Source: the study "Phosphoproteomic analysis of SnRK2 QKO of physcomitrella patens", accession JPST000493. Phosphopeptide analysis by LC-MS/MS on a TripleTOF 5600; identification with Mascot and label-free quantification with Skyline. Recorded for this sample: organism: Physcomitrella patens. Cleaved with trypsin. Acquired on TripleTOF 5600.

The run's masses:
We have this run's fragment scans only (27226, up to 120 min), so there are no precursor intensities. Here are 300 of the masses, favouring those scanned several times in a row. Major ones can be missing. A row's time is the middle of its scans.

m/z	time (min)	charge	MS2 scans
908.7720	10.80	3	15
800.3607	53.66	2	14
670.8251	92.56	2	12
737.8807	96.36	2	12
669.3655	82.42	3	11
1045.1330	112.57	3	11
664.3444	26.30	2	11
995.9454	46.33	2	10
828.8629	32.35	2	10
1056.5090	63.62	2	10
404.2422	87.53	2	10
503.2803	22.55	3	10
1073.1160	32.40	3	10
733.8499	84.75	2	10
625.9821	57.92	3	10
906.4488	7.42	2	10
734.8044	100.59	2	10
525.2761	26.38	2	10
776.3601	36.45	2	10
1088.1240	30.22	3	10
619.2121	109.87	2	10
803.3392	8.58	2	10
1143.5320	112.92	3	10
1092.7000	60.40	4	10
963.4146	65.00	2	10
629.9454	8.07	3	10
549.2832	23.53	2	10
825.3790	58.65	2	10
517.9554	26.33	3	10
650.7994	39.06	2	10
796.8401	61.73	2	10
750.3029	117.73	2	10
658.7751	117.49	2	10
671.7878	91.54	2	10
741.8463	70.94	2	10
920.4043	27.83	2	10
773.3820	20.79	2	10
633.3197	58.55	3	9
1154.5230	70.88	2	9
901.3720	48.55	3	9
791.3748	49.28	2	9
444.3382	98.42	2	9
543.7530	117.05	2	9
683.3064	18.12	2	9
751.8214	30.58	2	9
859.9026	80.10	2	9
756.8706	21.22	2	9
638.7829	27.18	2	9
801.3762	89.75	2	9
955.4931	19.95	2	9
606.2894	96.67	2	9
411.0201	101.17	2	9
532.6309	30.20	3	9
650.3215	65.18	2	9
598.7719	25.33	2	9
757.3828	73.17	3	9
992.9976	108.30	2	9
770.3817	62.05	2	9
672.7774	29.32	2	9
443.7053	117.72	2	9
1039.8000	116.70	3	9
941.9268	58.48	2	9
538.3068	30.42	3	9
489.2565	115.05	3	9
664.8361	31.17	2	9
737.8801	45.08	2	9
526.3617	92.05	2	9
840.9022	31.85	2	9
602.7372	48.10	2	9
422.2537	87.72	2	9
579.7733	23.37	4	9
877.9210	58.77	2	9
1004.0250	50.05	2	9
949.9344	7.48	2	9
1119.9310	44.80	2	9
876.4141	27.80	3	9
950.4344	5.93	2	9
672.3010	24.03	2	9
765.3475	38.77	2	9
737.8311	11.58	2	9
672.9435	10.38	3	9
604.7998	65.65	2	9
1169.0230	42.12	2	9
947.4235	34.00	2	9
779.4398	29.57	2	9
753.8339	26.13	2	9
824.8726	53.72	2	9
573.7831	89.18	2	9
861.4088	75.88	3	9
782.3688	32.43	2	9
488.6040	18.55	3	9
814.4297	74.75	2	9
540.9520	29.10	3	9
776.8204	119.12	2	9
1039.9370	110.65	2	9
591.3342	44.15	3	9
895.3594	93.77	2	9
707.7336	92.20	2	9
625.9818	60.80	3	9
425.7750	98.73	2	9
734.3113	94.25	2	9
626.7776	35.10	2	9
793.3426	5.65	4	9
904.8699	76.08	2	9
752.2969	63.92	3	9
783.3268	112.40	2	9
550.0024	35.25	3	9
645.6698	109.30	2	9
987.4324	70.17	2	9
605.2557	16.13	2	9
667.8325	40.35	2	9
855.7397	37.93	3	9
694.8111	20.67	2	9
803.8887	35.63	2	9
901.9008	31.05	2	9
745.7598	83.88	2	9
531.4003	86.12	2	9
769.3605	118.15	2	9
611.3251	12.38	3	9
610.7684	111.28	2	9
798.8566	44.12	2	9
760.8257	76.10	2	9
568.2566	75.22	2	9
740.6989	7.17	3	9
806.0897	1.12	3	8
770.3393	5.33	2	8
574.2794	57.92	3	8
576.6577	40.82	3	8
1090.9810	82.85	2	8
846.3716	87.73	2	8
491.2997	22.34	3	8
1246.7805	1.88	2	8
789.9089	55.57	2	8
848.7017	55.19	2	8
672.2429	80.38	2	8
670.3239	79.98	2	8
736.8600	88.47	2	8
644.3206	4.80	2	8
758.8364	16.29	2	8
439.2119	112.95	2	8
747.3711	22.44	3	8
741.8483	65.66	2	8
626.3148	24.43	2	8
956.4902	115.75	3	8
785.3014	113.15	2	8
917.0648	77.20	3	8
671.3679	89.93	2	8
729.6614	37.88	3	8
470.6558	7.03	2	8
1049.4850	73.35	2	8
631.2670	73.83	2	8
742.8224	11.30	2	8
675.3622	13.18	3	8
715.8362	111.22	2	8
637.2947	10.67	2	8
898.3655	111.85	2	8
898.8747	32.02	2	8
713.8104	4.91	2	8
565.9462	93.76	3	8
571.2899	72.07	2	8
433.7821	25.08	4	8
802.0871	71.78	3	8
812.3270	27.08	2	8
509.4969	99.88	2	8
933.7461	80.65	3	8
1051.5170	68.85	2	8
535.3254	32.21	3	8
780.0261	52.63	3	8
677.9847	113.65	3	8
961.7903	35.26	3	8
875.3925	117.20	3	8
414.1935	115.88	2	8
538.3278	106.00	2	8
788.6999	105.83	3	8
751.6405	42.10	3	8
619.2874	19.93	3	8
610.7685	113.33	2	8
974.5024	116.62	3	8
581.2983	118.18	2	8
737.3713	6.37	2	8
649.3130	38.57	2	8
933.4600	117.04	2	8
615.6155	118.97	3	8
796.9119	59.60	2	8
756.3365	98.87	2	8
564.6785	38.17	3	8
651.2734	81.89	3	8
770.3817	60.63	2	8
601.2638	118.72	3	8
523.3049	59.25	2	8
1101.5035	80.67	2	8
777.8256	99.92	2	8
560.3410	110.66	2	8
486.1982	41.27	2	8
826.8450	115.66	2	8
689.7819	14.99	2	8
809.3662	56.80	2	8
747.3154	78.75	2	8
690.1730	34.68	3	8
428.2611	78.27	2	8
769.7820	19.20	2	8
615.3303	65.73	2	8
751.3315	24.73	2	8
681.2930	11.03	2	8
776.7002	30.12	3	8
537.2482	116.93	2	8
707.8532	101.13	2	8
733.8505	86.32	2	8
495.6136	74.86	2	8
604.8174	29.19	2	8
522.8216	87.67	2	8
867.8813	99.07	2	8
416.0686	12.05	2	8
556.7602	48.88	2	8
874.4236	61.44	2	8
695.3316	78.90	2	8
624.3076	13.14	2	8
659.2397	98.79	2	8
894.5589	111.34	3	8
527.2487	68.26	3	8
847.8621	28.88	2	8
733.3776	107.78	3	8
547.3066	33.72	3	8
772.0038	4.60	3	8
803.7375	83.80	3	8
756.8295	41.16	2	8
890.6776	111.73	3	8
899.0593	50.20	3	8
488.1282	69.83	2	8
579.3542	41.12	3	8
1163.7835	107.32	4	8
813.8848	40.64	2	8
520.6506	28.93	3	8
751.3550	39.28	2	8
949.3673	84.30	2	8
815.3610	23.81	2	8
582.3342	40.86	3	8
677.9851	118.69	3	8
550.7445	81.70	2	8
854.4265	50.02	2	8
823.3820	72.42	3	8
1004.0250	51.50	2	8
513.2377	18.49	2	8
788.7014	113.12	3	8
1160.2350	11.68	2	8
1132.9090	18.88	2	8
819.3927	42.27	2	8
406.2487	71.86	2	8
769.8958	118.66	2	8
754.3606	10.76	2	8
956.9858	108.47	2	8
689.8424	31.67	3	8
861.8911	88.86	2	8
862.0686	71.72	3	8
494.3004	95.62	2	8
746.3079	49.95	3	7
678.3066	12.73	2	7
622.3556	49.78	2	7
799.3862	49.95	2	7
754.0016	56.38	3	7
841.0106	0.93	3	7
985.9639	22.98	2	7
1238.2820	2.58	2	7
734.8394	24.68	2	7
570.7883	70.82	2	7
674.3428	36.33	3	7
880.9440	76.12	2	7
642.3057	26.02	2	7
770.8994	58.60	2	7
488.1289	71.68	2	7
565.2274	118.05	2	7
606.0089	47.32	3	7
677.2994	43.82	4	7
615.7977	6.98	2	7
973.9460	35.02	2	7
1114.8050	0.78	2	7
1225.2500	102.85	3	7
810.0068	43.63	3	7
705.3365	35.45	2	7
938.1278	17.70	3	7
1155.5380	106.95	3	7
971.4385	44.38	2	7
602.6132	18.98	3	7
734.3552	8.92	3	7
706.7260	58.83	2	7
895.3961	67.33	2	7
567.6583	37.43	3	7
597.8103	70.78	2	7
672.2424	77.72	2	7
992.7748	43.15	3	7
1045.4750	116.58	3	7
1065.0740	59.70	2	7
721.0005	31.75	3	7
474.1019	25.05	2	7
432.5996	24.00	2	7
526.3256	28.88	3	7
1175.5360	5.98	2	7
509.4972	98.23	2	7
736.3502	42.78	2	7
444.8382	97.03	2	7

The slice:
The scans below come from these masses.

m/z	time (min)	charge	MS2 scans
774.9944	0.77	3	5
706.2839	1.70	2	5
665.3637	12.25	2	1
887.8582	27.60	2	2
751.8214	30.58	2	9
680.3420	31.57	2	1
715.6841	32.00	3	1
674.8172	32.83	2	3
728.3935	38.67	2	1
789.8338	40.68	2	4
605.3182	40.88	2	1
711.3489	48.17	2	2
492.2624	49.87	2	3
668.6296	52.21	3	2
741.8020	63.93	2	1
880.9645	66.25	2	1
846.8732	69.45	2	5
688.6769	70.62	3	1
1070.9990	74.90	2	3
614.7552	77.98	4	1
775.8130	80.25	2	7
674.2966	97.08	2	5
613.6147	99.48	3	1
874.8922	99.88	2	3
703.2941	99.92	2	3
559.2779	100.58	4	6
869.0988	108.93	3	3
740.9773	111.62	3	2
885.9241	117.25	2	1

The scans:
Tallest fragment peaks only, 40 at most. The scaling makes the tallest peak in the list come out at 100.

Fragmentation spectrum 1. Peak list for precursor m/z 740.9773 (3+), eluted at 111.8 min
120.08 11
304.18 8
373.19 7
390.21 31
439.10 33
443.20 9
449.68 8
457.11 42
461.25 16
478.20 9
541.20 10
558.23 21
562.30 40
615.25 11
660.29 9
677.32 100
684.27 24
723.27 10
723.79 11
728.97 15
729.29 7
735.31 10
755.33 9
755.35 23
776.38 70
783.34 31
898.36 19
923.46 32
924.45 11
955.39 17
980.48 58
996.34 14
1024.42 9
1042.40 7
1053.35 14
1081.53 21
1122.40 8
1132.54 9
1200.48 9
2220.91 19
Ions assigned:
* 390.21 = y3 +SQR
* 461.25 = y4 +A
* 562.30 = y5 +T
* 677.32 = y6 +D
* 776.38 = y7 +V
* 923.46 = y8 +F
* 980.48 = y9 +G
* 1081.53 = y10 +T
* 443.20 = b5
* 558.23 = b6 +D
* 615.25 = b7 +G
* 996.34 = b10 +S(+79.97)VD
* 1053.35 = b11 +G
* 723.27 = b15++
* 660.29 = y6-NH3
* 1024.42 = y21-NH3++
* 541.20 = b6-NH3
* 684.27 = b8-H3PO4
* 783.34 = b9-H3PO4
* 898.36 = b10-H3PO4
* 449.68 = b10-H3PO4++
* 955.39 = b11-H3PO4
* 478.20 = b11-H3PO4++
* 1042.40 = b12-H3PO4
* 1122.40 = b12-H2O
* 1200.48 = b14-H3PO4
* 735.31 = parent-NH3+++
* 2220.91 = parent
* 120.08 = imm(F)
Hits:
* RGGGDDGS(+79.97)VDGSTGFVDTASQR: very strong

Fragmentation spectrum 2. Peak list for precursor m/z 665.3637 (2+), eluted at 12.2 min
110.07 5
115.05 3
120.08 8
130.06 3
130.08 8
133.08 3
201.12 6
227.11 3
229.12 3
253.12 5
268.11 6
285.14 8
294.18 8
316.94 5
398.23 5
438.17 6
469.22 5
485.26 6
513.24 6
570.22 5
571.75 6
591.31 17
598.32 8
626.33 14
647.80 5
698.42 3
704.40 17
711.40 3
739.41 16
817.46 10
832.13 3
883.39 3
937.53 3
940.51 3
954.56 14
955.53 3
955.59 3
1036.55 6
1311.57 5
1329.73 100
Ions assigned:
* 294.18 = y2 +FK
* 591.31 = y5 +PEA
* 704.40 = y6 +L
* 229.12 = b2 +DL
* 513.24 = b4 +FH
* 626.33 = b5 +L
* 739.41 = b6 +L
* 1036.55 = b9 +PEA
* 937.53 = y8-NH3
* 201.12 = a2
* 110.07 = imm(H)
* 120.08 = imm(F)
Hits:
* DLFHLLPEAFK: very strong

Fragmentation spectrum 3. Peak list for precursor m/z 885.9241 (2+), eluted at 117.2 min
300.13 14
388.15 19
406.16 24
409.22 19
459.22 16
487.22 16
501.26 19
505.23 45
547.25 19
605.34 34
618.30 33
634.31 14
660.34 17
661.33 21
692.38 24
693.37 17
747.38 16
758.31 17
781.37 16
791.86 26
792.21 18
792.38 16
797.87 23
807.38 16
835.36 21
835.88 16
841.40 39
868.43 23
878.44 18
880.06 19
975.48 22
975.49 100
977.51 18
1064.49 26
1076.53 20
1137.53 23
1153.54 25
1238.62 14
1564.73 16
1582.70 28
Ions assigned:
* 634.31 = y6
* 747.38 = y7 +L
* 1153.54 = y10 +YNE
* 406.16 = b3 +EFE
* 505.23 = b4 +V
* 618.30 = b5 +I
* 781.37 = b6 +Y
* 1137.53 = b9 +NEL
* 1238.62 = b10 +T
* 1582.70 = b13 +DTQ
* 388.15 = b3-H2O
* 487.22 = b4-H2O
* 1564.73 = b13-H2O
Hits:
* EFEVIYNELTDTQVA: very strong

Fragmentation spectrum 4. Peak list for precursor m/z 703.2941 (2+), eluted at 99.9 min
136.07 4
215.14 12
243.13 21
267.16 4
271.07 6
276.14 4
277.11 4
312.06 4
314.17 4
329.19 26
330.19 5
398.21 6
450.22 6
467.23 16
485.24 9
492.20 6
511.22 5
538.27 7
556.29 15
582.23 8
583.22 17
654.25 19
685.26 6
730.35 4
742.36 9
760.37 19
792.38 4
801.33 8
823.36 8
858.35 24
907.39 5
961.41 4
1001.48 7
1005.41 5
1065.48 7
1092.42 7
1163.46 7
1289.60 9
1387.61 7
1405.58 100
Ions assigned:
* 329.19 = y3 +PGR
* 583.22 = y5 +SS(+79.97)
* 654.25 = y6 +A
* 801.33 = y7 +F
* 858.35 = y8 +G
* 1092.42 = y10 +SM(+15.99)
* 1163.46 = y11 +A
* 582.23 = y11++
* 243.13 = b2 +LE
* 314.17 = b3 +A
* 823.36 = b8
* 398.21 = y4-H3PO4
* 485.24 = y5-H3PO4
* 556.29 = y6-H3PO4
* 760.37 = y8-H3PO4
* 1065.48 = y11-H3PO4
* 215.14 = a2
* 1405.58 = parent
* 276.14 = GFA internal
Hits:
* LEASM(+15.99)GFASS(+79.97)PGR: very strong

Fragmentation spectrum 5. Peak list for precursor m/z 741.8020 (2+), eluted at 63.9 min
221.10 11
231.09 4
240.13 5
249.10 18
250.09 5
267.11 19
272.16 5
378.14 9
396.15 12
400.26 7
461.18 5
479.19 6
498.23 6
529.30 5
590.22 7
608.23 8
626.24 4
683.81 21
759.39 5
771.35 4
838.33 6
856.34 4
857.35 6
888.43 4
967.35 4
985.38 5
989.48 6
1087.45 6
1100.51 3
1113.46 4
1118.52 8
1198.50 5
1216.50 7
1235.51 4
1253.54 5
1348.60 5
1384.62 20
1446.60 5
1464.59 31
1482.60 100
Ions assigned:
* 498.23 = y4
* 857.35 = y7 +TEE
* 1087.45 = y9 +TE
* 1216.50 = y10 +E
* 267.11 = b2 +EH
* 396.15 = b3 +E
* 626.24 = b5 +TE
* 856.34 = b7 +TE
* 985.38 = b8 +E
* 1113.46 = b9 +K
* 272.16 = y3-H3PO4
* 400.26 = y4-H3PO4
* 529.30 = y5-H3PO4
* 759.39 = y7-H3PO4
* 888.43 = y8-H3PO4
* 989.48 = y9-H3PO4
* 1118.52 = y10-H3PO4
* 1198.50 = y10-H2O
* 249.10 = b2-H2O
* 378.14 = b3-H2O
* 479.19 = b4-H2O
* 608.23 = b5-H2O
* 838.33 = b7-H2O
* 967.35 = b8-H2O
* 1253.54 = b11-H3PO4
* 1482.60 = parent
Hits:
* EHETETEEKAS(+79.97)L: very strong

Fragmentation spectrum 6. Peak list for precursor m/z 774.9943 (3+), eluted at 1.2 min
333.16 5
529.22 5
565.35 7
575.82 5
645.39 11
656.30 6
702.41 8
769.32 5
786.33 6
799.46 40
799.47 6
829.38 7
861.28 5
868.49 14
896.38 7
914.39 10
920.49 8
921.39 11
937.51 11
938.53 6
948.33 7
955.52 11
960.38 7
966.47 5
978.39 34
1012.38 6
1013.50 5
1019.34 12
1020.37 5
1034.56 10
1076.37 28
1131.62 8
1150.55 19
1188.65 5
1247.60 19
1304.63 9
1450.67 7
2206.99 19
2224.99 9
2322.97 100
Ions assigned:
* 645.39 = y7
* 702.41 = y8 +G
* 799.47 = y9 +P
* 966.47 = y10 +S(+79.97)
* 1150.55 = y12 +PS
* 1247.60 = y13 +P
* 1304.63 = y14 +G
* 861.28 = b7
* 1019.34 = b9 +SA
* 1076.37 = b10 +G
* 868.49 = y10-H3PO4
* 955.52 = y11-H3PO4
* 921.39 = b9-H3PO4
* 978.39 = b10-H3PO4
* 769.32 = parent-NH3+++
* 2322.97 = parent
Hits:
* SS(+79.97)SSM(+15.99)RESAGPPSS(+79.97)PGGSGALLK: very weak
* SSS(+79.97)SM(+15.99)RESAGPPSS(+79.97)PGGSGALLK: very weak
* SSSS(+79.97)M(+15.99)RESAGPPSS(+79.97)PGGSGALLK: very weak
* S(+79.97)SSSM(+15.99)RESAGPPSS(+79.97)PGGSGALLK: very weak

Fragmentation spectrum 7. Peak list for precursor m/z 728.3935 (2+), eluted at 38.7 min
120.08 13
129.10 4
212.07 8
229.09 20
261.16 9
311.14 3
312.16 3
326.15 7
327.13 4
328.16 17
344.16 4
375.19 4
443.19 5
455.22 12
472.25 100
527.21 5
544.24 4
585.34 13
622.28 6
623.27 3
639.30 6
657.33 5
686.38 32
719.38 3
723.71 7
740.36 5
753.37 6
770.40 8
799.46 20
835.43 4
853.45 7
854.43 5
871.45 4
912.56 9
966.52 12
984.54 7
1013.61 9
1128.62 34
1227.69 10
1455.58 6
Ions assigned:
* 261.16 = y2 +NK
* 375.19 = y3 +N
* 472.25 = y4 +P
* 585.34 = y5 +I
* 686.38 = y6 +T
* 799.46 = y7 +I
* 912.56 = y8 +L
* 1013.61 = y9 +T
* 1128.62 = y10 +D
* 1227.69 = y11 +V
* 229.09 = b2 +NN
* 328.16 = b3 +V
* 443.19 = b4 +D
* 544.24 = b5 +T
* 657.33 = b6 +L
* 770.40 = b7 +I
* 871.45 = b8 +T
* 984.54 = b9 +I
* 129.10 = y1-H2O
* 455.22 = y4-NH3
* 212.07 = b2-NH3
* 311.14 = b3-NH3
* 527.21 = b5-NH3
* 639.30 = b6-H2O
* 753.37 = b7-NH3
* 853.45 = b8-H2O
* 854.43 = b8-NH3
* 966.52 = b9-H2O
* 719.38 = parent-H2O++
* 326.15 = PNN internal
Hits:
* NNVDTLITIPNNK: very strong

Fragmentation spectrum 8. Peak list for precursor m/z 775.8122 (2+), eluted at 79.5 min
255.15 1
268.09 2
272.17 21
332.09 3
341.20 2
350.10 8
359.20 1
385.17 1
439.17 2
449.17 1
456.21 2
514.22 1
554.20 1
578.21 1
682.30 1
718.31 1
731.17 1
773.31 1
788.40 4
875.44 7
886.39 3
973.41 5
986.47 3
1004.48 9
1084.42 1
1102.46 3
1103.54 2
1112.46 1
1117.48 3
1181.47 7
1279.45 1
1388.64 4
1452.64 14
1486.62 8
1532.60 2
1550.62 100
Ions assigned:
* 272.17 = y2 +PR
* 439.17 = y3 +S(+79.97)
* 554.20 = y4 +D
* 682.30 = y5 +K
* 886.39 = y7 +GF
* 973.41 = y8 +S
* 1102.46 = y9 +E
* 718.31 = y12++ +SM(+15.99)V
* 350.10 = b3 +DSM(+15.99)
* 449.17 = b4 +V
* 578.21 = b5 +E
* 1112.46 = b10
* 1279.45 = b11 +S(+79.97)
* 255.15 = y2-NH3
* 341.20 = y3-H3PO4
* 456.21 = y4-H3PO4
* 788.40 = y7-H3PO4
* 875.44 = y8-H3PO4
* 1004.48 = y9-H3PO4
* 1103.54 = y10-H3PO4
* 332.09 = b3-H2O
* 385.17 = b4-CH4SO
* 514.22 = b5-CH4SO
* 1181.47 = b11-H3PO4
* 1550.62 = parent
Hits:
* DSM(+15.99)VESGFKDS(+79.97)PR: very strong

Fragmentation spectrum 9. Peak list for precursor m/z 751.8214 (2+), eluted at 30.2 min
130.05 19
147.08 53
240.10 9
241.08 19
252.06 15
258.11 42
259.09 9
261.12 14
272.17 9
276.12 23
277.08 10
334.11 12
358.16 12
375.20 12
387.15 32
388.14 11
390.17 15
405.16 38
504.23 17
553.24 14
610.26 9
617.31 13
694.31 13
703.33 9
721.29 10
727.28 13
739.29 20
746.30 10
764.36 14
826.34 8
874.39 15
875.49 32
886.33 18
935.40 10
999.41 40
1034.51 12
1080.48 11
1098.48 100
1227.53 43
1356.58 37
Ions assigned:
* 375.20 = y4
* 617.31 = y6 +IE
* 504.23 = b5
* 886.33 = b9
* 999.41 = b10 +I
* 1356.58 = y14-NH3
Hits:
* ELSSSGTS(+79.97)GIEGNGK: weak
* ELSSSGT(+79.97)SGIEGNGK: very weak

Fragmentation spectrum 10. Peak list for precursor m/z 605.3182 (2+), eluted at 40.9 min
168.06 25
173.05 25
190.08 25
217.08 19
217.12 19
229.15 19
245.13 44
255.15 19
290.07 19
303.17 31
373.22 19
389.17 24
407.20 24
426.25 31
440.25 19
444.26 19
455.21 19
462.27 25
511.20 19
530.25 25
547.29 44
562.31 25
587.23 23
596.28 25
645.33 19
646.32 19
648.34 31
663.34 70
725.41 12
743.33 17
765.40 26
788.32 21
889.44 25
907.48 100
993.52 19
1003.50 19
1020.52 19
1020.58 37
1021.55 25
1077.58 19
Ions assigned:
* 190.08 = y2 +GN
* 303.17 = y3 +I
* 547.29 = y5 +PF
* 648.34 = y6 +T
* 562.31 = b5
* 663.34 = b6 +T
* 907.48 = b8 +PF
* 1020.58 = b9 +I
* 1077.58 = b10 +G
* 173.05 = y2-NH3
* 645.33 = b6-H2O
* 646.32 = b6-NH3
* 407.20 = TGFT internal
Hits:
* KQTGFTPFIGN: very strong

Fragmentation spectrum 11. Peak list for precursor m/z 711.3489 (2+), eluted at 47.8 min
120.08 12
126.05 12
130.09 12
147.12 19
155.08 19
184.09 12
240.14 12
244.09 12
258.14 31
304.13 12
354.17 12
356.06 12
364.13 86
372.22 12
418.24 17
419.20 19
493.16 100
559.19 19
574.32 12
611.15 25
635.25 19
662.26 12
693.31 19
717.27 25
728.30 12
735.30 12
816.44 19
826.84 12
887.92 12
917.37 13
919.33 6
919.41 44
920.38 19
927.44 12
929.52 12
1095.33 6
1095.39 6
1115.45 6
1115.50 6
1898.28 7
Ions assigned:
* 574.32 = y5
* 816.44 = y7 +EL
* 929.52 = y8 +L
* 364.13 = b3 +(-17.03)-QDH
* 493.16 = b4 +E
* 735.30 = b6 +LE
* 919.41 = b8 +LA
* 130.09 = y1-NH3
* 258.14 = y2-NH3
* 717.27 = b6-H2O
Hits:
* (-17.03)-QDHELELALDQK: very strong

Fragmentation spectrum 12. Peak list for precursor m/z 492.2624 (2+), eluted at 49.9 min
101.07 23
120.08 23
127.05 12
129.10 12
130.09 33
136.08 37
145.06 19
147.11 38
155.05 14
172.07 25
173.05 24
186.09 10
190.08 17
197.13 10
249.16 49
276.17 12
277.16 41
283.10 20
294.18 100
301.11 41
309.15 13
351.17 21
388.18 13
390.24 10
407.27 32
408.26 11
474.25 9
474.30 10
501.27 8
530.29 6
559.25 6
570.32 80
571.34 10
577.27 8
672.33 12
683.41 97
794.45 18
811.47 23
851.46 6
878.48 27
Ions assigned:
* 147.11 = y1 +K
* 294.18 = y2 +F
* 407.27 = y3 +L
* 570.32 = y4 +Y
* 683.41 = y5 +L
* 811.47 = y6 +Q
* 173.05 = b2 +DG
* 301.11 = b3 +Q
* 577.27 = b5 +LY
* 130.09 = y1-NH3
* 276.17 = y2-H2O
* 277.16 = y2-NH3
* 390.24 = y3-NH3
* 794.45 = y6-NH3
* 851.46 = y7-NH3
* 155.05 = b2-H2O
* 283.10 = b3-H2O
* 559.25 = b5-H2O
* 672.33 = b6-H2O
* 145.06 = a2
* 186.09 = GQ internal
* 120.08 = imm(F)
* 136.08 = imm(Y)
Hits:
* DGQLYLFK: very strong

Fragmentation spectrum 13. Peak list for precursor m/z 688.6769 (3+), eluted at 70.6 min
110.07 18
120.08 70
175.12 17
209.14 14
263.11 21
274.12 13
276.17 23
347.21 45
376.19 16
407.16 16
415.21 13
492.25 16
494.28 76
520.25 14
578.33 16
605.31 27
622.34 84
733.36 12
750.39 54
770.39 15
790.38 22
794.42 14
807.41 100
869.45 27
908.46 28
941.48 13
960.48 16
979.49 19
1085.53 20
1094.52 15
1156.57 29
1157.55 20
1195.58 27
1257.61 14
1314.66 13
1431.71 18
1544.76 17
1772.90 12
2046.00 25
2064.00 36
Ions assigned:
* 175.12 = y1 +R
* 276.17 = y2 +T
* 347.21 = y3 +A
* 494.28 = y4 +F
* 622.34 = y5 +Q
* 750.39 = y6 +Q
* 807.41 = y7 +G
* 908.46 = y8 +T
* 979.49 = y9 +A
* 1094.52 = y10 +D
* 1195.58 = y11 +T
* 1431.71 = y13 +HV
* 1544.76 = y14 +I
* 1772.90 = y16 +DI
* 960.48 = y17++ +F
* 407.16 = b4
* 520.25 = b5 +I
* 770.39 = b7 +IH
* 869.45 = b8 +V
* 1085.53 = b10 +TD
* 1156.57 = b11 +A
* 1257.61 = b12 +T
* 1314.66 = b13 +G
* 605.31 = y5-NH3
* 733.36 = y6-NH3
* 790.38 = y7-NH3
* 274.12 = b3-H2O
* 492.25 = a5
* 263.11 = FD internal
* 376.19 = FDI internal
* 110.07 = imm(H)
* 120.08 = imm(F)
Hits:
* GSFDIIHVTDATGQQFATR: very strong

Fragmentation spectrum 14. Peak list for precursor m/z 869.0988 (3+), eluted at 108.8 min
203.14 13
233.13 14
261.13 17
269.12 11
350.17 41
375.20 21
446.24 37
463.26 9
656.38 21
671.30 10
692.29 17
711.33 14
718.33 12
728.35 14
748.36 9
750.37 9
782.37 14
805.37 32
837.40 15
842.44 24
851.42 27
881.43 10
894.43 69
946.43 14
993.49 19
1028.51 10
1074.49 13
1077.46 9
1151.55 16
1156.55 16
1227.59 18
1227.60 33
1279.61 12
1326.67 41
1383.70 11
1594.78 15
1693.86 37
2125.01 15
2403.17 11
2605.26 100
Ions assigned:
* 203.14 = y2 +LA
* 350.17 = y3 +M(+15.99)
* 463.26 = y4 +I
* 750.37 = y7 +SEA
* 837.40 = y8 +S
* 894.43 = y9 +G
* 993.49 = y10 +V
* 1151.55 = y12 +GT
* 1279.61 = y14 +GA
* 375.20 = b3 +LFN
* 446.24 = b4 +A
* 656.38 = b6 +PI
* 842.44 = b8 +GE
* 1028.51 = b10 +GE
* 1156.55 = b11 +Q
* 1227.60 = b12 +A
* 1326.67 = b13 +V
* 1383.70 = b14 +G
* 2403.17 = b25
* 1594.78 = b17-H2O
* 1693.86 = b18-H2O
* 2125.01 = b23-H2O
* 233.13 = IM(+15.99)-CO internal
* 261.13 = IM(+15.99) internal
Hits:
* LFNAPIGEGEQAVGAGTVGSSEAIM(+15.99)LA: very strong

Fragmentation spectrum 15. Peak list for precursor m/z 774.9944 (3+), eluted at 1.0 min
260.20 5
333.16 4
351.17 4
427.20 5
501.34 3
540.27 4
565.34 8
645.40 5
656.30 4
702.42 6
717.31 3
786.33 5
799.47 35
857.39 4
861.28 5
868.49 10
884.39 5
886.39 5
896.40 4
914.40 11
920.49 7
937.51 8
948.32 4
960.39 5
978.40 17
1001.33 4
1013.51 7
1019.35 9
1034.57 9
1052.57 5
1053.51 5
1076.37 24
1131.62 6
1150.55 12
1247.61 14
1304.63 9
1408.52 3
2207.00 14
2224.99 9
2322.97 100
Ions assigned:
* 260.20 = y2 +LK
* 501.34 = y5 +GAL
* 645.40 = y7 +GS
* 702.42 = y8 +G
* 799.47 = y9 +P
* 1053.51 = y11 +SS(+79.97)
* 1150.55 = y12 +P
* 1247.61 = y13 +P
* 1304.63 = y14 +G
* 861.28 = b7
* 948.32 = b8 +S
* 1019.35 = b9 +A
* 1076.37 = b10 +G
* 868.49 = y10-H3PO4
* 1052.57 = y12-H3PO4
* 1001.33 = b9-H2O
* 978.40 = b10-H3PO4
* 2322.97 = parent
Hits:
* SS(+79.97)SSM(+15.99)RESAGPPSS(+79.97)PGGSGALLK: very weak
* SSS(+79.97)SM(+15.99)RESAGPPSS(+79.97)PGGSGALLK: very weak
* SSSS(+79.97)M(+15.99)RESAGPPSS(+79.97)PGGSGALLK: very weak
* S(+79.97)SSSM(+15.99)RESAGPPSS(+79.97)PGGSGALLK: very weak

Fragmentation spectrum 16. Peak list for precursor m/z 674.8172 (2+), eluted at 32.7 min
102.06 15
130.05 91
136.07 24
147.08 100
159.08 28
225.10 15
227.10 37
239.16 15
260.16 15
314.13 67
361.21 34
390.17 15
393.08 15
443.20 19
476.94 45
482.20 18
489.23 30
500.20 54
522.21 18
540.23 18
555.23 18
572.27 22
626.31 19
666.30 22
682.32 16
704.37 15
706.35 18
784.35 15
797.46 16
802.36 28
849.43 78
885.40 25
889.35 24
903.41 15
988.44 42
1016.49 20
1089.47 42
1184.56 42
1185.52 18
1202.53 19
Ions assigned:
* 147.08 = y1 +Q
* 260.16 = y2 +I
* 361.21 = y3 +T
* 849.43 = y7
* 500.20 = b5
* 889.35 = b8 +PEY
* 988.44 = b9 +V
* 1089.47 = b10 +T
* 1184.56 = b11-H2O
* 666.30 = parent-NH3++
* 314.13 = PDT internal
* 390.17 = PEY internal
* 489.23 = PEYV internal
Hits:
* DAPDTPEYVTIQ: moderate

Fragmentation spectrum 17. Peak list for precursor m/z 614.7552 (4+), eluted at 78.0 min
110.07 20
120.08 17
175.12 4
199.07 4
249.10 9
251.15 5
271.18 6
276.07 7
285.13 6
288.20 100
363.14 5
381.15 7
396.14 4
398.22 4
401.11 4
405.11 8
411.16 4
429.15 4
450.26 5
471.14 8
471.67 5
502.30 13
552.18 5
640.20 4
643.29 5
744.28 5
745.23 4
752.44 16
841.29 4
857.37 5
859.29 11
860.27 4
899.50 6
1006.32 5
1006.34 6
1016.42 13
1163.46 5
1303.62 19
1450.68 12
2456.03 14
Ions assigned:
* 175.12 = y1 +R
* 288.20 = y2 +L
* 502.30 = y4 +VD
* 752.44 = y6 +HL
* 899.50 = y7 +F
* 450.26 = y7++
* 1303.62 = y10 +C(+57.02)DE
* 1450.68 = y11 +F
* 381.15 = b3 +NEH
* 859.29 = b7
* 1006.32 = b8 +M(+15.99)
* 271.18 = y2-NH3
* 643.29 = y10-H2O++
* 363.14 = b3-H2O
* 841.29 = b7-H2O
* 285.13 = FH internal
* 398.22 = FHL internal
* 405.11 = C(+57.02)DE internal
* 110.07 = imm(H)
* 120.08 = imm(F)
Hits:
* NEHM(+15.99)SEDM(+15.99)FC(+57.02)DEFHLVDLR: very strong

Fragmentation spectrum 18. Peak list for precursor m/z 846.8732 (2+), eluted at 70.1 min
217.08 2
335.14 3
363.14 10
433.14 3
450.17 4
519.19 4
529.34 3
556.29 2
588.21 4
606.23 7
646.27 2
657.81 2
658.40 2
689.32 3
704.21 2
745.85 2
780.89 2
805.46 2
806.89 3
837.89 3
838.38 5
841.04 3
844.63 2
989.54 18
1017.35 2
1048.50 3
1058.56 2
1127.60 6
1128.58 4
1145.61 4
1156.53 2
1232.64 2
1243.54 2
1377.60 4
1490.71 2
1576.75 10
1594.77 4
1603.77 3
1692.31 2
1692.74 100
Ions assigned:
* 529.34 = y4
* 658.40 = y5 +E
* 805.46 = y6 +F
* 989.54 = y8 +PS
* 1156.53 = y9 +S(+79.97)
* 363.14 = b3 +(-17.03)-QNH
* 450.17 = b4 +S
* 704.21 = b6 +SS(+79.97)
* 1058.56 = y9-H3PO4
* 1145.61 = y10-H3PO4
* 1232.64 = y11-H3PO4
* 433.14 = b4-NH3
* 519.19 = b5-H2O
* 606.23 = b6-H3PO4
* 1017.35 = b9-H2O
* 335.14 = a3
* 1692.74 = parent
Hits:
* (-17.03)-QNHSSS(+79.97)PSFEQLIR: strong

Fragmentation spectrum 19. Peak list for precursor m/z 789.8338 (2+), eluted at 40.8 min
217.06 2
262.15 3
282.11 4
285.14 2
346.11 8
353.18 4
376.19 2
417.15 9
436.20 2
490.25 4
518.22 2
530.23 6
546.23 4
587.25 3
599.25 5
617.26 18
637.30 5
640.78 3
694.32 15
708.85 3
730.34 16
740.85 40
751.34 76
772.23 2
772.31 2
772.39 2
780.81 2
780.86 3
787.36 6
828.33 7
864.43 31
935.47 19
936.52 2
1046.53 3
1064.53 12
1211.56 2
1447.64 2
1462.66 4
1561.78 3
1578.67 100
Ions assigned:
* 262.15 = y2 +SR
* 376.19 = y3 +N
* 637.30 = y5 +FN
* 694.32 = y6 +G
* 751.34 = y7 +G
* 864.43 = y8 +L
* 935.47 = y9 +A
* 1064.53 = y10 +E
* 1211.56 = y11 +M(+15.99)
* 828.33 = b7
* 640.78 = y12-H2O++
* 546.23 = b5-H3PO4
* 617.26 = b6-H3PO4
* 730.34 = b7-H3PO4
* 787.36 = b8-H3PO4
* 740.85 = parent-H3PO4++
* 1578.67 = parent
Hits:
* S(+79.97)LSM(+15.99)EALGGFNNSR: weak
* SLS(+79.97)M(+15.99)EALGGFNNSR: weak

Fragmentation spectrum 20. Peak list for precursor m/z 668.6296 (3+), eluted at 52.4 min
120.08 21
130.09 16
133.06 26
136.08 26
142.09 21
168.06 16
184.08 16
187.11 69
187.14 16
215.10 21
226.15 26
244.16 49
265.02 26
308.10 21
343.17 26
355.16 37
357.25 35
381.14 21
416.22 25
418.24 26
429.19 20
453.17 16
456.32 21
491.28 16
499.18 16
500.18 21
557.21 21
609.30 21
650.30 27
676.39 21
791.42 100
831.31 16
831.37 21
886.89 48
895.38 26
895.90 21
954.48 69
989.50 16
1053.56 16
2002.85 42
Ions assigned:
* 244.16 = y2 +PK
* 357.25 = y3 +L
* 456.32 = y4 +V
* 676.39 = y6 +GY
* 791.42 = y7 +D
* 954.48 = y8 +Y
* 1053.56 = y9 +V
* 831.37 = y12++ +EAC(+305.07)
* 895.38 = y13++ +Q
* 215.10 = b2 +DV
* 130.09 = y1-NH3
* 226.15 = y2-H2O
* 886.89 = y13-NH3++
* 187.11 = a2
* 136.08 = imm(Y)
Hits:
* DVQEAC(+305.07)VYDGYVLPK: strong

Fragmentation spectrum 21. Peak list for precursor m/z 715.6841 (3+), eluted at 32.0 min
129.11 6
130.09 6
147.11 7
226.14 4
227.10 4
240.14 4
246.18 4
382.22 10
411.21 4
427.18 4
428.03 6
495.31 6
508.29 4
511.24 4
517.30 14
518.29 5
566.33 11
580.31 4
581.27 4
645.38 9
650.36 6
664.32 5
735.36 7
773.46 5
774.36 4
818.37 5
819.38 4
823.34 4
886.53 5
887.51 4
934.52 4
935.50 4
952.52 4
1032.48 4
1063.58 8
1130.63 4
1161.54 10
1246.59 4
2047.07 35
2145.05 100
Ions assigned:
* 147.11 = y1 +K
* 246.18 = y2 +V
* 517.30 = y5 +GDV
* 645.38 = y6 +K
* 773.46 = y7 +Q
* 886.53 = y8 +I
* 508.29 = y9++ +E
* 1130.63 = y10 +D
* 664.32 = b6
* 735.36 = b7 +A
* 130.09 = y1-NH3
* 382.22 = b4-H3PO4
* 495.31 = b5-H3PO4
* 566.33 = b6-H3PO4
* 1032.48 = b10-H3PO4
* 1161.54 = b11-H3PO4
* 581.27 = b11-H3PO4++
* 2145.05 = parent
Hits:
* AART(+79.97)IAAT(+79.97)VDEIQKGDVVK: very strong

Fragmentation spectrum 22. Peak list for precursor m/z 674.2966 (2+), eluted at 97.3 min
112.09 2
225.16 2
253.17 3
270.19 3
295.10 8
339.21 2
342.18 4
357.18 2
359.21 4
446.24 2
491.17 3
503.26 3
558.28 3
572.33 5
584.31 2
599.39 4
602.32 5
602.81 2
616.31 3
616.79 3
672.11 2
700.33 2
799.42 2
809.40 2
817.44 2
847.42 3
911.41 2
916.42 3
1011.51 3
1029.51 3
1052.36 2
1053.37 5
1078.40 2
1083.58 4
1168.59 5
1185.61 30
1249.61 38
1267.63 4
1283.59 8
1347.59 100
Ions assigned:
* 359.21 = y3 +PSR
* 446.24 = y4 +S
* 503.26 = y5 +G
* 911.41 = y8 +FNM(+15.99)
* 1078.40 = y9 +S(+79.97)
* 270.19 = b2 +RL
* 342.18 = y3-NH3
* 847.42 = y8-CH4SO
* 253.17 = b2-NH3
* 339.21 = b3-H3PO4
* 1347.59 = parent
Hits:
* RLS(+79.97)FNM(+15.99)GSPSR: strong

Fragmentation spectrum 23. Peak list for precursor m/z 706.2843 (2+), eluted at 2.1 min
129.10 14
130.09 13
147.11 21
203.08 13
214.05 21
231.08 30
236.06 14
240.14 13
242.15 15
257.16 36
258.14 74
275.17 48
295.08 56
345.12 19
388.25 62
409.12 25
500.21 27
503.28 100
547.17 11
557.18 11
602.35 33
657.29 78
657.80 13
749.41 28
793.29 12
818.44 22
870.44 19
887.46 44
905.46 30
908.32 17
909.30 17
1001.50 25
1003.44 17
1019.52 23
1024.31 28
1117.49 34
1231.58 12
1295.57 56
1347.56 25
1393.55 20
Ions assigned:
* 147.11 = y1 +K
* 275.17 = y2 +Q
* 388.25 = y3 +L
* 1024.31 = b8
* 129.10 = y1-H2O
* 130.09 = y1-NH3
* 258.14 = y2-NH3
* 657.29 = parent-H3PO4++
Hits:
* FENYGDS(+79.97)MLQK: very weak

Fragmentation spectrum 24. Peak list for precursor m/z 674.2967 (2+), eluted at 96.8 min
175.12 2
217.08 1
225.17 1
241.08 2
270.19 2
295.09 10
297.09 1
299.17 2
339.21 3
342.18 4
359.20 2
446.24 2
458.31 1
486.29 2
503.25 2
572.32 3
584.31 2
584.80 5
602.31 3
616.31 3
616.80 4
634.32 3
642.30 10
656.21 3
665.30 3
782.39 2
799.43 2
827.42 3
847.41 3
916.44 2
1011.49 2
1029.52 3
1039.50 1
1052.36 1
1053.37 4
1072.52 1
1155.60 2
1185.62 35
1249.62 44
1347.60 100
The same precursor as scan 22. The peaks in common include scan 22's b2, y3, y4 and y5.
Ions assigned:
* 175.12 = y1 +R
* 359.20 = y3 +PS
* 446.24 = y4 +S
* 503.25 = y5 +G
* 270.19 = b2 +RL
* 342.18 = y3-NH3
* 339.21 = b3-H3PO4
* 486.29 = b4-H3PO4
* 665.30 = parent-H2O++
Hits:
* RLS(+79.97)FNM(+15.99)GSPSR: strong

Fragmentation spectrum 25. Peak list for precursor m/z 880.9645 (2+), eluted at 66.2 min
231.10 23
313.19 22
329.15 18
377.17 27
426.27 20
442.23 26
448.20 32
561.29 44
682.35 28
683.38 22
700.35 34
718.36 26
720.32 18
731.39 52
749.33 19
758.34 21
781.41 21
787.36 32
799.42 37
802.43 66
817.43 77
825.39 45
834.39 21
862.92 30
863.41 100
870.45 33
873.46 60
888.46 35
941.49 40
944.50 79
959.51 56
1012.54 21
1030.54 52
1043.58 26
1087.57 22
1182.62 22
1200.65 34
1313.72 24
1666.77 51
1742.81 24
Ions assigned:
* 377.17 = y3 +QET
* 448.20 = y4 +A
* 561.29 = y5 +I
* 731.39 = y7 +GI
* 802.43 = y8 +A
* 873.46 = y9 +A
* 944.50 = y10 +A
* 1043.58 = y11 +V
* 718.36 = b7
* 817.43 = b8 +V
* 888.46 = b9 +A
* 959.51 = b10 +A
* 1030.54 = b11 +A
* 1087.57 = b12 +G
* 1200.65 = b13 +I
* 1313.72 = b14 +I
* 231.10 = y2-H2O
* 700.35 = b7-H2O
* 799.42 = b8-H2O
* 870.45 = b9-H2O
* 941.49 = b10-H2O
* 1012.54 = b11-H2O
* 1182.62 = b13-H2O
* 313.19 = IAQ internal
* 329.15 = AQE internal
* 426.27 = IIAQ internal
Hits:
* STLTDSLVAAAGIIAQET: very strong

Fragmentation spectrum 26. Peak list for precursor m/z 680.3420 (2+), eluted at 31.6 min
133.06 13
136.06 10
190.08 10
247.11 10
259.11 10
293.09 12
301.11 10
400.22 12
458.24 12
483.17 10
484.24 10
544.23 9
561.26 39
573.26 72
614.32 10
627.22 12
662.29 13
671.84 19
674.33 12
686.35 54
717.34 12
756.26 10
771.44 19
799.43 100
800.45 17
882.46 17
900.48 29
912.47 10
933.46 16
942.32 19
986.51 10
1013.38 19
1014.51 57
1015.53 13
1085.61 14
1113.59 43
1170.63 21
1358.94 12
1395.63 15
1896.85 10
Ions assigned:
* 133.06 = y2 +GG
* 190.08 = y3 +G
* 561.26 = y7
* 458.24 = b4
* 573.26 = b5 +D
* 686.35 = b6 +L
* 799.43 = b7 +I
* 400.22 = b7++
* 900.48 = b8 +T
* 1014.51 = b9 +N
* 1113.59 = b10 +V
* 1170.63 = b11 +G
* 614.32 = b12++ +G
* 544.23 = y7-NH3
* 882.46 = b8-H2O
* 771.44 = a7
* 671.84 = parent-NH3++
Hits:
* RSVDDLITNVGGGG: strong

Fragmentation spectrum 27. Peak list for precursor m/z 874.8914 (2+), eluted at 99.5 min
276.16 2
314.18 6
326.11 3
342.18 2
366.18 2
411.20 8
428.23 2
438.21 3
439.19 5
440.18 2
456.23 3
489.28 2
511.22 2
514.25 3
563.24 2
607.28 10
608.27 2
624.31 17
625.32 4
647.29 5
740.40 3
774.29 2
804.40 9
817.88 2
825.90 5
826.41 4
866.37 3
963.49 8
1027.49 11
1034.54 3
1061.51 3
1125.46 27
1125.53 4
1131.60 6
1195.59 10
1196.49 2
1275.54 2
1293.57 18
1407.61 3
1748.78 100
Ions assigned:
* 276.16 = y2 +TR
* 489.28 = y4 +NV
* 804.40 = y7 +PM(+15.99)A
* 1125.46 = y10 +PGS(+79.97)
* 563.24 = y10++
* 1196.49 = y11 +A
* 1293.57 = y12 +P
* 647.29 = y12++
* 1407.61 = y13 +N
* 817.88 = y16++ +GGI
* 342.18 = b5
* 624.31 = b8 +NPA
* 1027.49 = y10-H3PO4
* 514.25 = y10-H3PO4++
* 1195.59 = y12-H3PO4
* 1275.54 = y12-H2O
* 438.21 = b6-H2O
* 439.19 = b6-NH3
* 607.28 = b8-NH3
* 314.18 = a5
* 825.90 = parent-H3PO4++
* 866.37 = parent-NH3++
* 1748.78 = parent
Hits:
* GGGGINPAPGS(+79.97)PM(+15.99)ANVTR: strong

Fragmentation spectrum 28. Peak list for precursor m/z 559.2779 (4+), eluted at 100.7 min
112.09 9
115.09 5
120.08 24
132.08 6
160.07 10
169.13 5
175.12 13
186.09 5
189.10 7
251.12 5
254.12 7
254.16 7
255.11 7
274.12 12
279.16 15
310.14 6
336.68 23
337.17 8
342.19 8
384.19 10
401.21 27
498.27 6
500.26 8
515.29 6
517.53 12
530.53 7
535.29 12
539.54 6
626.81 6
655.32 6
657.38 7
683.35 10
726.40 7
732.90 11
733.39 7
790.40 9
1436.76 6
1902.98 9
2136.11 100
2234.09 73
Ions assigned:
* 175.12 = y1 +R
* 401.21 = y3 +PE
* 279.16 = y4++ +R
* 336.68 = y5++ +D
* 517.53 = y18++++
* 384.19 = y3-NH3
* 626.81 = y11-NH3++
* 683.35 = y12-NH3++
* 1902.98 = y17-NH3
* 274.12 = b3-H3PO4
* 655.32 = b6-H3PO4
* 732.90 = b14-H3PO4++
* 790.40 = b15-H3PO4++
* 2234.09 = parent
* 112.09 = imm(R-NH3)
* 120.08 = imm(F)
Hits:
* S(+79.97)FGQRPVIGGRPTEDRPER: moderate
* SFGQRPVIGGRPT(+79.97)EDRPER: very weak

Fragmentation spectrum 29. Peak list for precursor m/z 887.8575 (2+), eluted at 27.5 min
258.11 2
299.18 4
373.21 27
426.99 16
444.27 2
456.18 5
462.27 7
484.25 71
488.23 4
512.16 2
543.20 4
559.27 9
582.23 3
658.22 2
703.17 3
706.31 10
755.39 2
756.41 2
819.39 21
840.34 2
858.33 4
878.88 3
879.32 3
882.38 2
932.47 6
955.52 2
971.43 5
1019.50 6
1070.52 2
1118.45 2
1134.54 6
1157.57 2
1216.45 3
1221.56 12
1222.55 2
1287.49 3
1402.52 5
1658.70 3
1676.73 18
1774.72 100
Ions assigned:
* 373.21 = y3 +PEK
* 488.23 = y4 +D
* 559.27 = y5 +A
* 706.31 = y6 +M(+15.99)
* 819.39 = y7 +L
* 932.47 = y8 +I
* 1019.50 = y9 +S
* 1134.54 = y10 +D
* 1221.56 = y11 +S
* 258.11 = b3 +GAE
* 1216.45 = b11
* 1287.49 = b12 +A
* 1402.52 = b13 +D
* 1157.57 = y11-CH4SO
* 456.18 = b5-H3PO4
* 543.20 = b6-H3PO4
* 658.22 = b7-H3PO4
* 858.33 = b9-H3PO4
* 971.43 = b10-H3PO4
* 1118.45 = b11-H3PO4
* 1774.72 = parent
Hits:
* GAES(+79.97)ESDSILM(+15.99)ADPEK: very strong

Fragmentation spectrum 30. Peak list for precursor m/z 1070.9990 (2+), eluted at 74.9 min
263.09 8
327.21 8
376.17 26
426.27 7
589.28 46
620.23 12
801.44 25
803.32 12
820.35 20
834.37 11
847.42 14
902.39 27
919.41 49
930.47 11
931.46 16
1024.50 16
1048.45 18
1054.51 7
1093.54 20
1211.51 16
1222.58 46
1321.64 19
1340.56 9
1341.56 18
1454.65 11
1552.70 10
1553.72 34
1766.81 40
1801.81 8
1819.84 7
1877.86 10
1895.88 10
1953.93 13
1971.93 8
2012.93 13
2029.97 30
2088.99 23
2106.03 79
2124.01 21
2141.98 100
Ions assigned:
* 263.09 = y2 +DE
* 376.17 = y3 +I
* 589.28 = y5 +NV
* 801.44 = y7 +LV
* 930.47 = y8 +E
* 1093.54 = y9 +Y
* 1222.58 = y10 +E
* 1321.64 = y11 +V
* 620.23 = b5
* 820.35 = b7 +SL
* 919.41 = b8 +V
* 1048.45 = b9 +E
* 1211.51 = b10 +Y
* 1340.56 = b11 +E
* 1552.70 = b13 +LV
* 803.32 = b7-NH3
* 902.39 = b8-NH3
* 426.27 = LVNV internal
Hits:
* EDNNFSLVEYELVNVIDE: very strong

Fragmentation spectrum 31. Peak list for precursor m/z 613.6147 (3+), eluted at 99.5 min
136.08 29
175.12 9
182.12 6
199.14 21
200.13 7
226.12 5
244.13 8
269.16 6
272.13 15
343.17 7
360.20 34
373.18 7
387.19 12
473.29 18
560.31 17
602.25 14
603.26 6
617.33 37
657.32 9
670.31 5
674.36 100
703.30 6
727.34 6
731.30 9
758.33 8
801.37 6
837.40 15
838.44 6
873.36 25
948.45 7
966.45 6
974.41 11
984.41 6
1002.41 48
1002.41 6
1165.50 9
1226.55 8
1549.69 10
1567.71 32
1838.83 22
Ions assigned:
* 175.12 = y1 +R
* 360.20 = y3 +AN
* 473.29 = y4 +L
* 560.31 = y5 +S
* 617.33 = y6 +G
* 674.36 = y7 +G
* 966.45 = y9 +EY
* 727.34 = y13++
* 1567.71 = y14 +N
* 272.13 = b3 +DGV
* 758.33 = b7
* 873.36 = b8 +D
* 1002.41 = b9 +E
* 343.17 = y3-NH3
* 657.32 = y7-NH3
* 948.45 = y9-H2O
* 1165.50 = y11-NH3
* 1549.69 = y14-H2O
* 984.41 = b9-H2O
* 731.30 = b14-H2O++
* 244.13 = a3
* 1838.83 = parent
* 136.08 = imm(Y)
Hits:
* DGVNDRTDEYGGSLANR: very strong

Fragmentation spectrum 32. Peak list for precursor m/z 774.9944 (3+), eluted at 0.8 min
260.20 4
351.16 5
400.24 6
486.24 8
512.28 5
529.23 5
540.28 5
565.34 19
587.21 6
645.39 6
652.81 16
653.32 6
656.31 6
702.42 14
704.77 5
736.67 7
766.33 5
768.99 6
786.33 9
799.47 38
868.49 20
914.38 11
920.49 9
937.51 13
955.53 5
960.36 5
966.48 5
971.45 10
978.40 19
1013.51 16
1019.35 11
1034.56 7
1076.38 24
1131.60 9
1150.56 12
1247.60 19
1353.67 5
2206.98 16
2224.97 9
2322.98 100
Ions assigned:
* 260.20 = y2 +LK
* 645.39 = y7
* 702.42 = y8 +G
* 799.47 = y9 +P
* 400.24 = y9++
* 966.48 = y10 +S(+79.97)
* 1150.56 = y12 +PS
* 1247.60 = y13 +P
* 652.81 = y14++ +G
* 1019.35 = b9
* 1076.38 = b10 +G
* 587.21 = b11++ +P
* 868.49 = y10-H3PO4
* 955.53 = y11-H3PO4
* 978.40 = b10-H3PO4
* 768.99 = parent-H2O+++
* 2322.98 = parent
Hits:
* SS(+79.97)SSM(+15.99)RESAGPPSS(+79.97)PGGSGALLK: very weak
* S(+79.97)SSSM(+15.99)RESAGPPSS(+79.97)PGGSGALLK: very weak
* SSS(+79.97)SM(+15.99)RESAGPPSS(+79.97)PGGSGALLK: very weak
* SSSS(+79.97)M(+15.99)RESAGPPSS(+79.97)PGGSGALLK: very weak

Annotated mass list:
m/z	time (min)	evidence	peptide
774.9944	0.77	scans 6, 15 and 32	SS(+79.97)SSM(+15.99)RESAGPPSS(+79.97)PGGSGALLK (site uncertain)
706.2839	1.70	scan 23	FENYGDS(+79.97)MLQK (only a guess)
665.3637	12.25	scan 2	DLFHLLPEAFK
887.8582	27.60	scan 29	GAES(+79.97)ESDSILM(+15.99)ADPEK
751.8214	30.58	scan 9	ELSSSGTS(+79.97)GIEGNGK (site uncertain)
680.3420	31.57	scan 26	RSVDDLITNVGGGG
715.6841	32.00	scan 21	AART(+79.97)IAAT(+79.97)VDEIQKGDVVK
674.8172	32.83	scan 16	DAPDTPEYVTIQ (uncertain)
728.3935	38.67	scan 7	NNVDTLITIPNNK
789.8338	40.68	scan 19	S(+79.97)LSM(+15.99)EALGGFNNSR (site uncertain)
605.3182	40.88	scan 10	KQTGFTPFIGN
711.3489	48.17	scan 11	(-17.03)-QDHELELALDQK
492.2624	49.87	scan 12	DGQLYLFK
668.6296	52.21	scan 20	DVQEAC(+305.07)VYDGYVLPK
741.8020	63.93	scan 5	EHETETEEKAS(+79.97)L
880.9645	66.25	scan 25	STLTDSLVAAAGIIAQET
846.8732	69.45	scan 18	(-17.03)-QNHSSS(+79.97)PSFEQLIR
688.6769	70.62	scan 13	GSFDIIHVTDATGQQFATR
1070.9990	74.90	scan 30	EDNNFSLVEYELVNVIDE
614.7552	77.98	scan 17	NEHM(+15.99)SEDM(+15.99)FC(+57.02)DEFHLVDLR
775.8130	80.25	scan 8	DSM(+15.99)VESGFKDS(+79.97)PR
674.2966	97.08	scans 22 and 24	RLS(+79.97)FNM(+15.99)GSPSR
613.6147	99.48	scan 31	DGVNDRTDEYGGSLANR
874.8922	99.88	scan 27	GGGGINPAPGS(+79.97)PM(+15.99)ANVTR
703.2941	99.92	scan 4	LEASM(+15.99)GFASS(+79.97)PGR
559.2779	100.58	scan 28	S(+79.97)FGQRPVIGGRPTEDRPER (site uncertain)
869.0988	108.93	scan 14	LFNAPIGEGEQAVGAGTVGSSEAIM(+15.99)LA
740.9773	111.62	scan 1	RGGGDDGS(+79.97)VDGSTGFVDTASQR
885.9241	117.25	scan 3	EFEVIYNELTDTQVA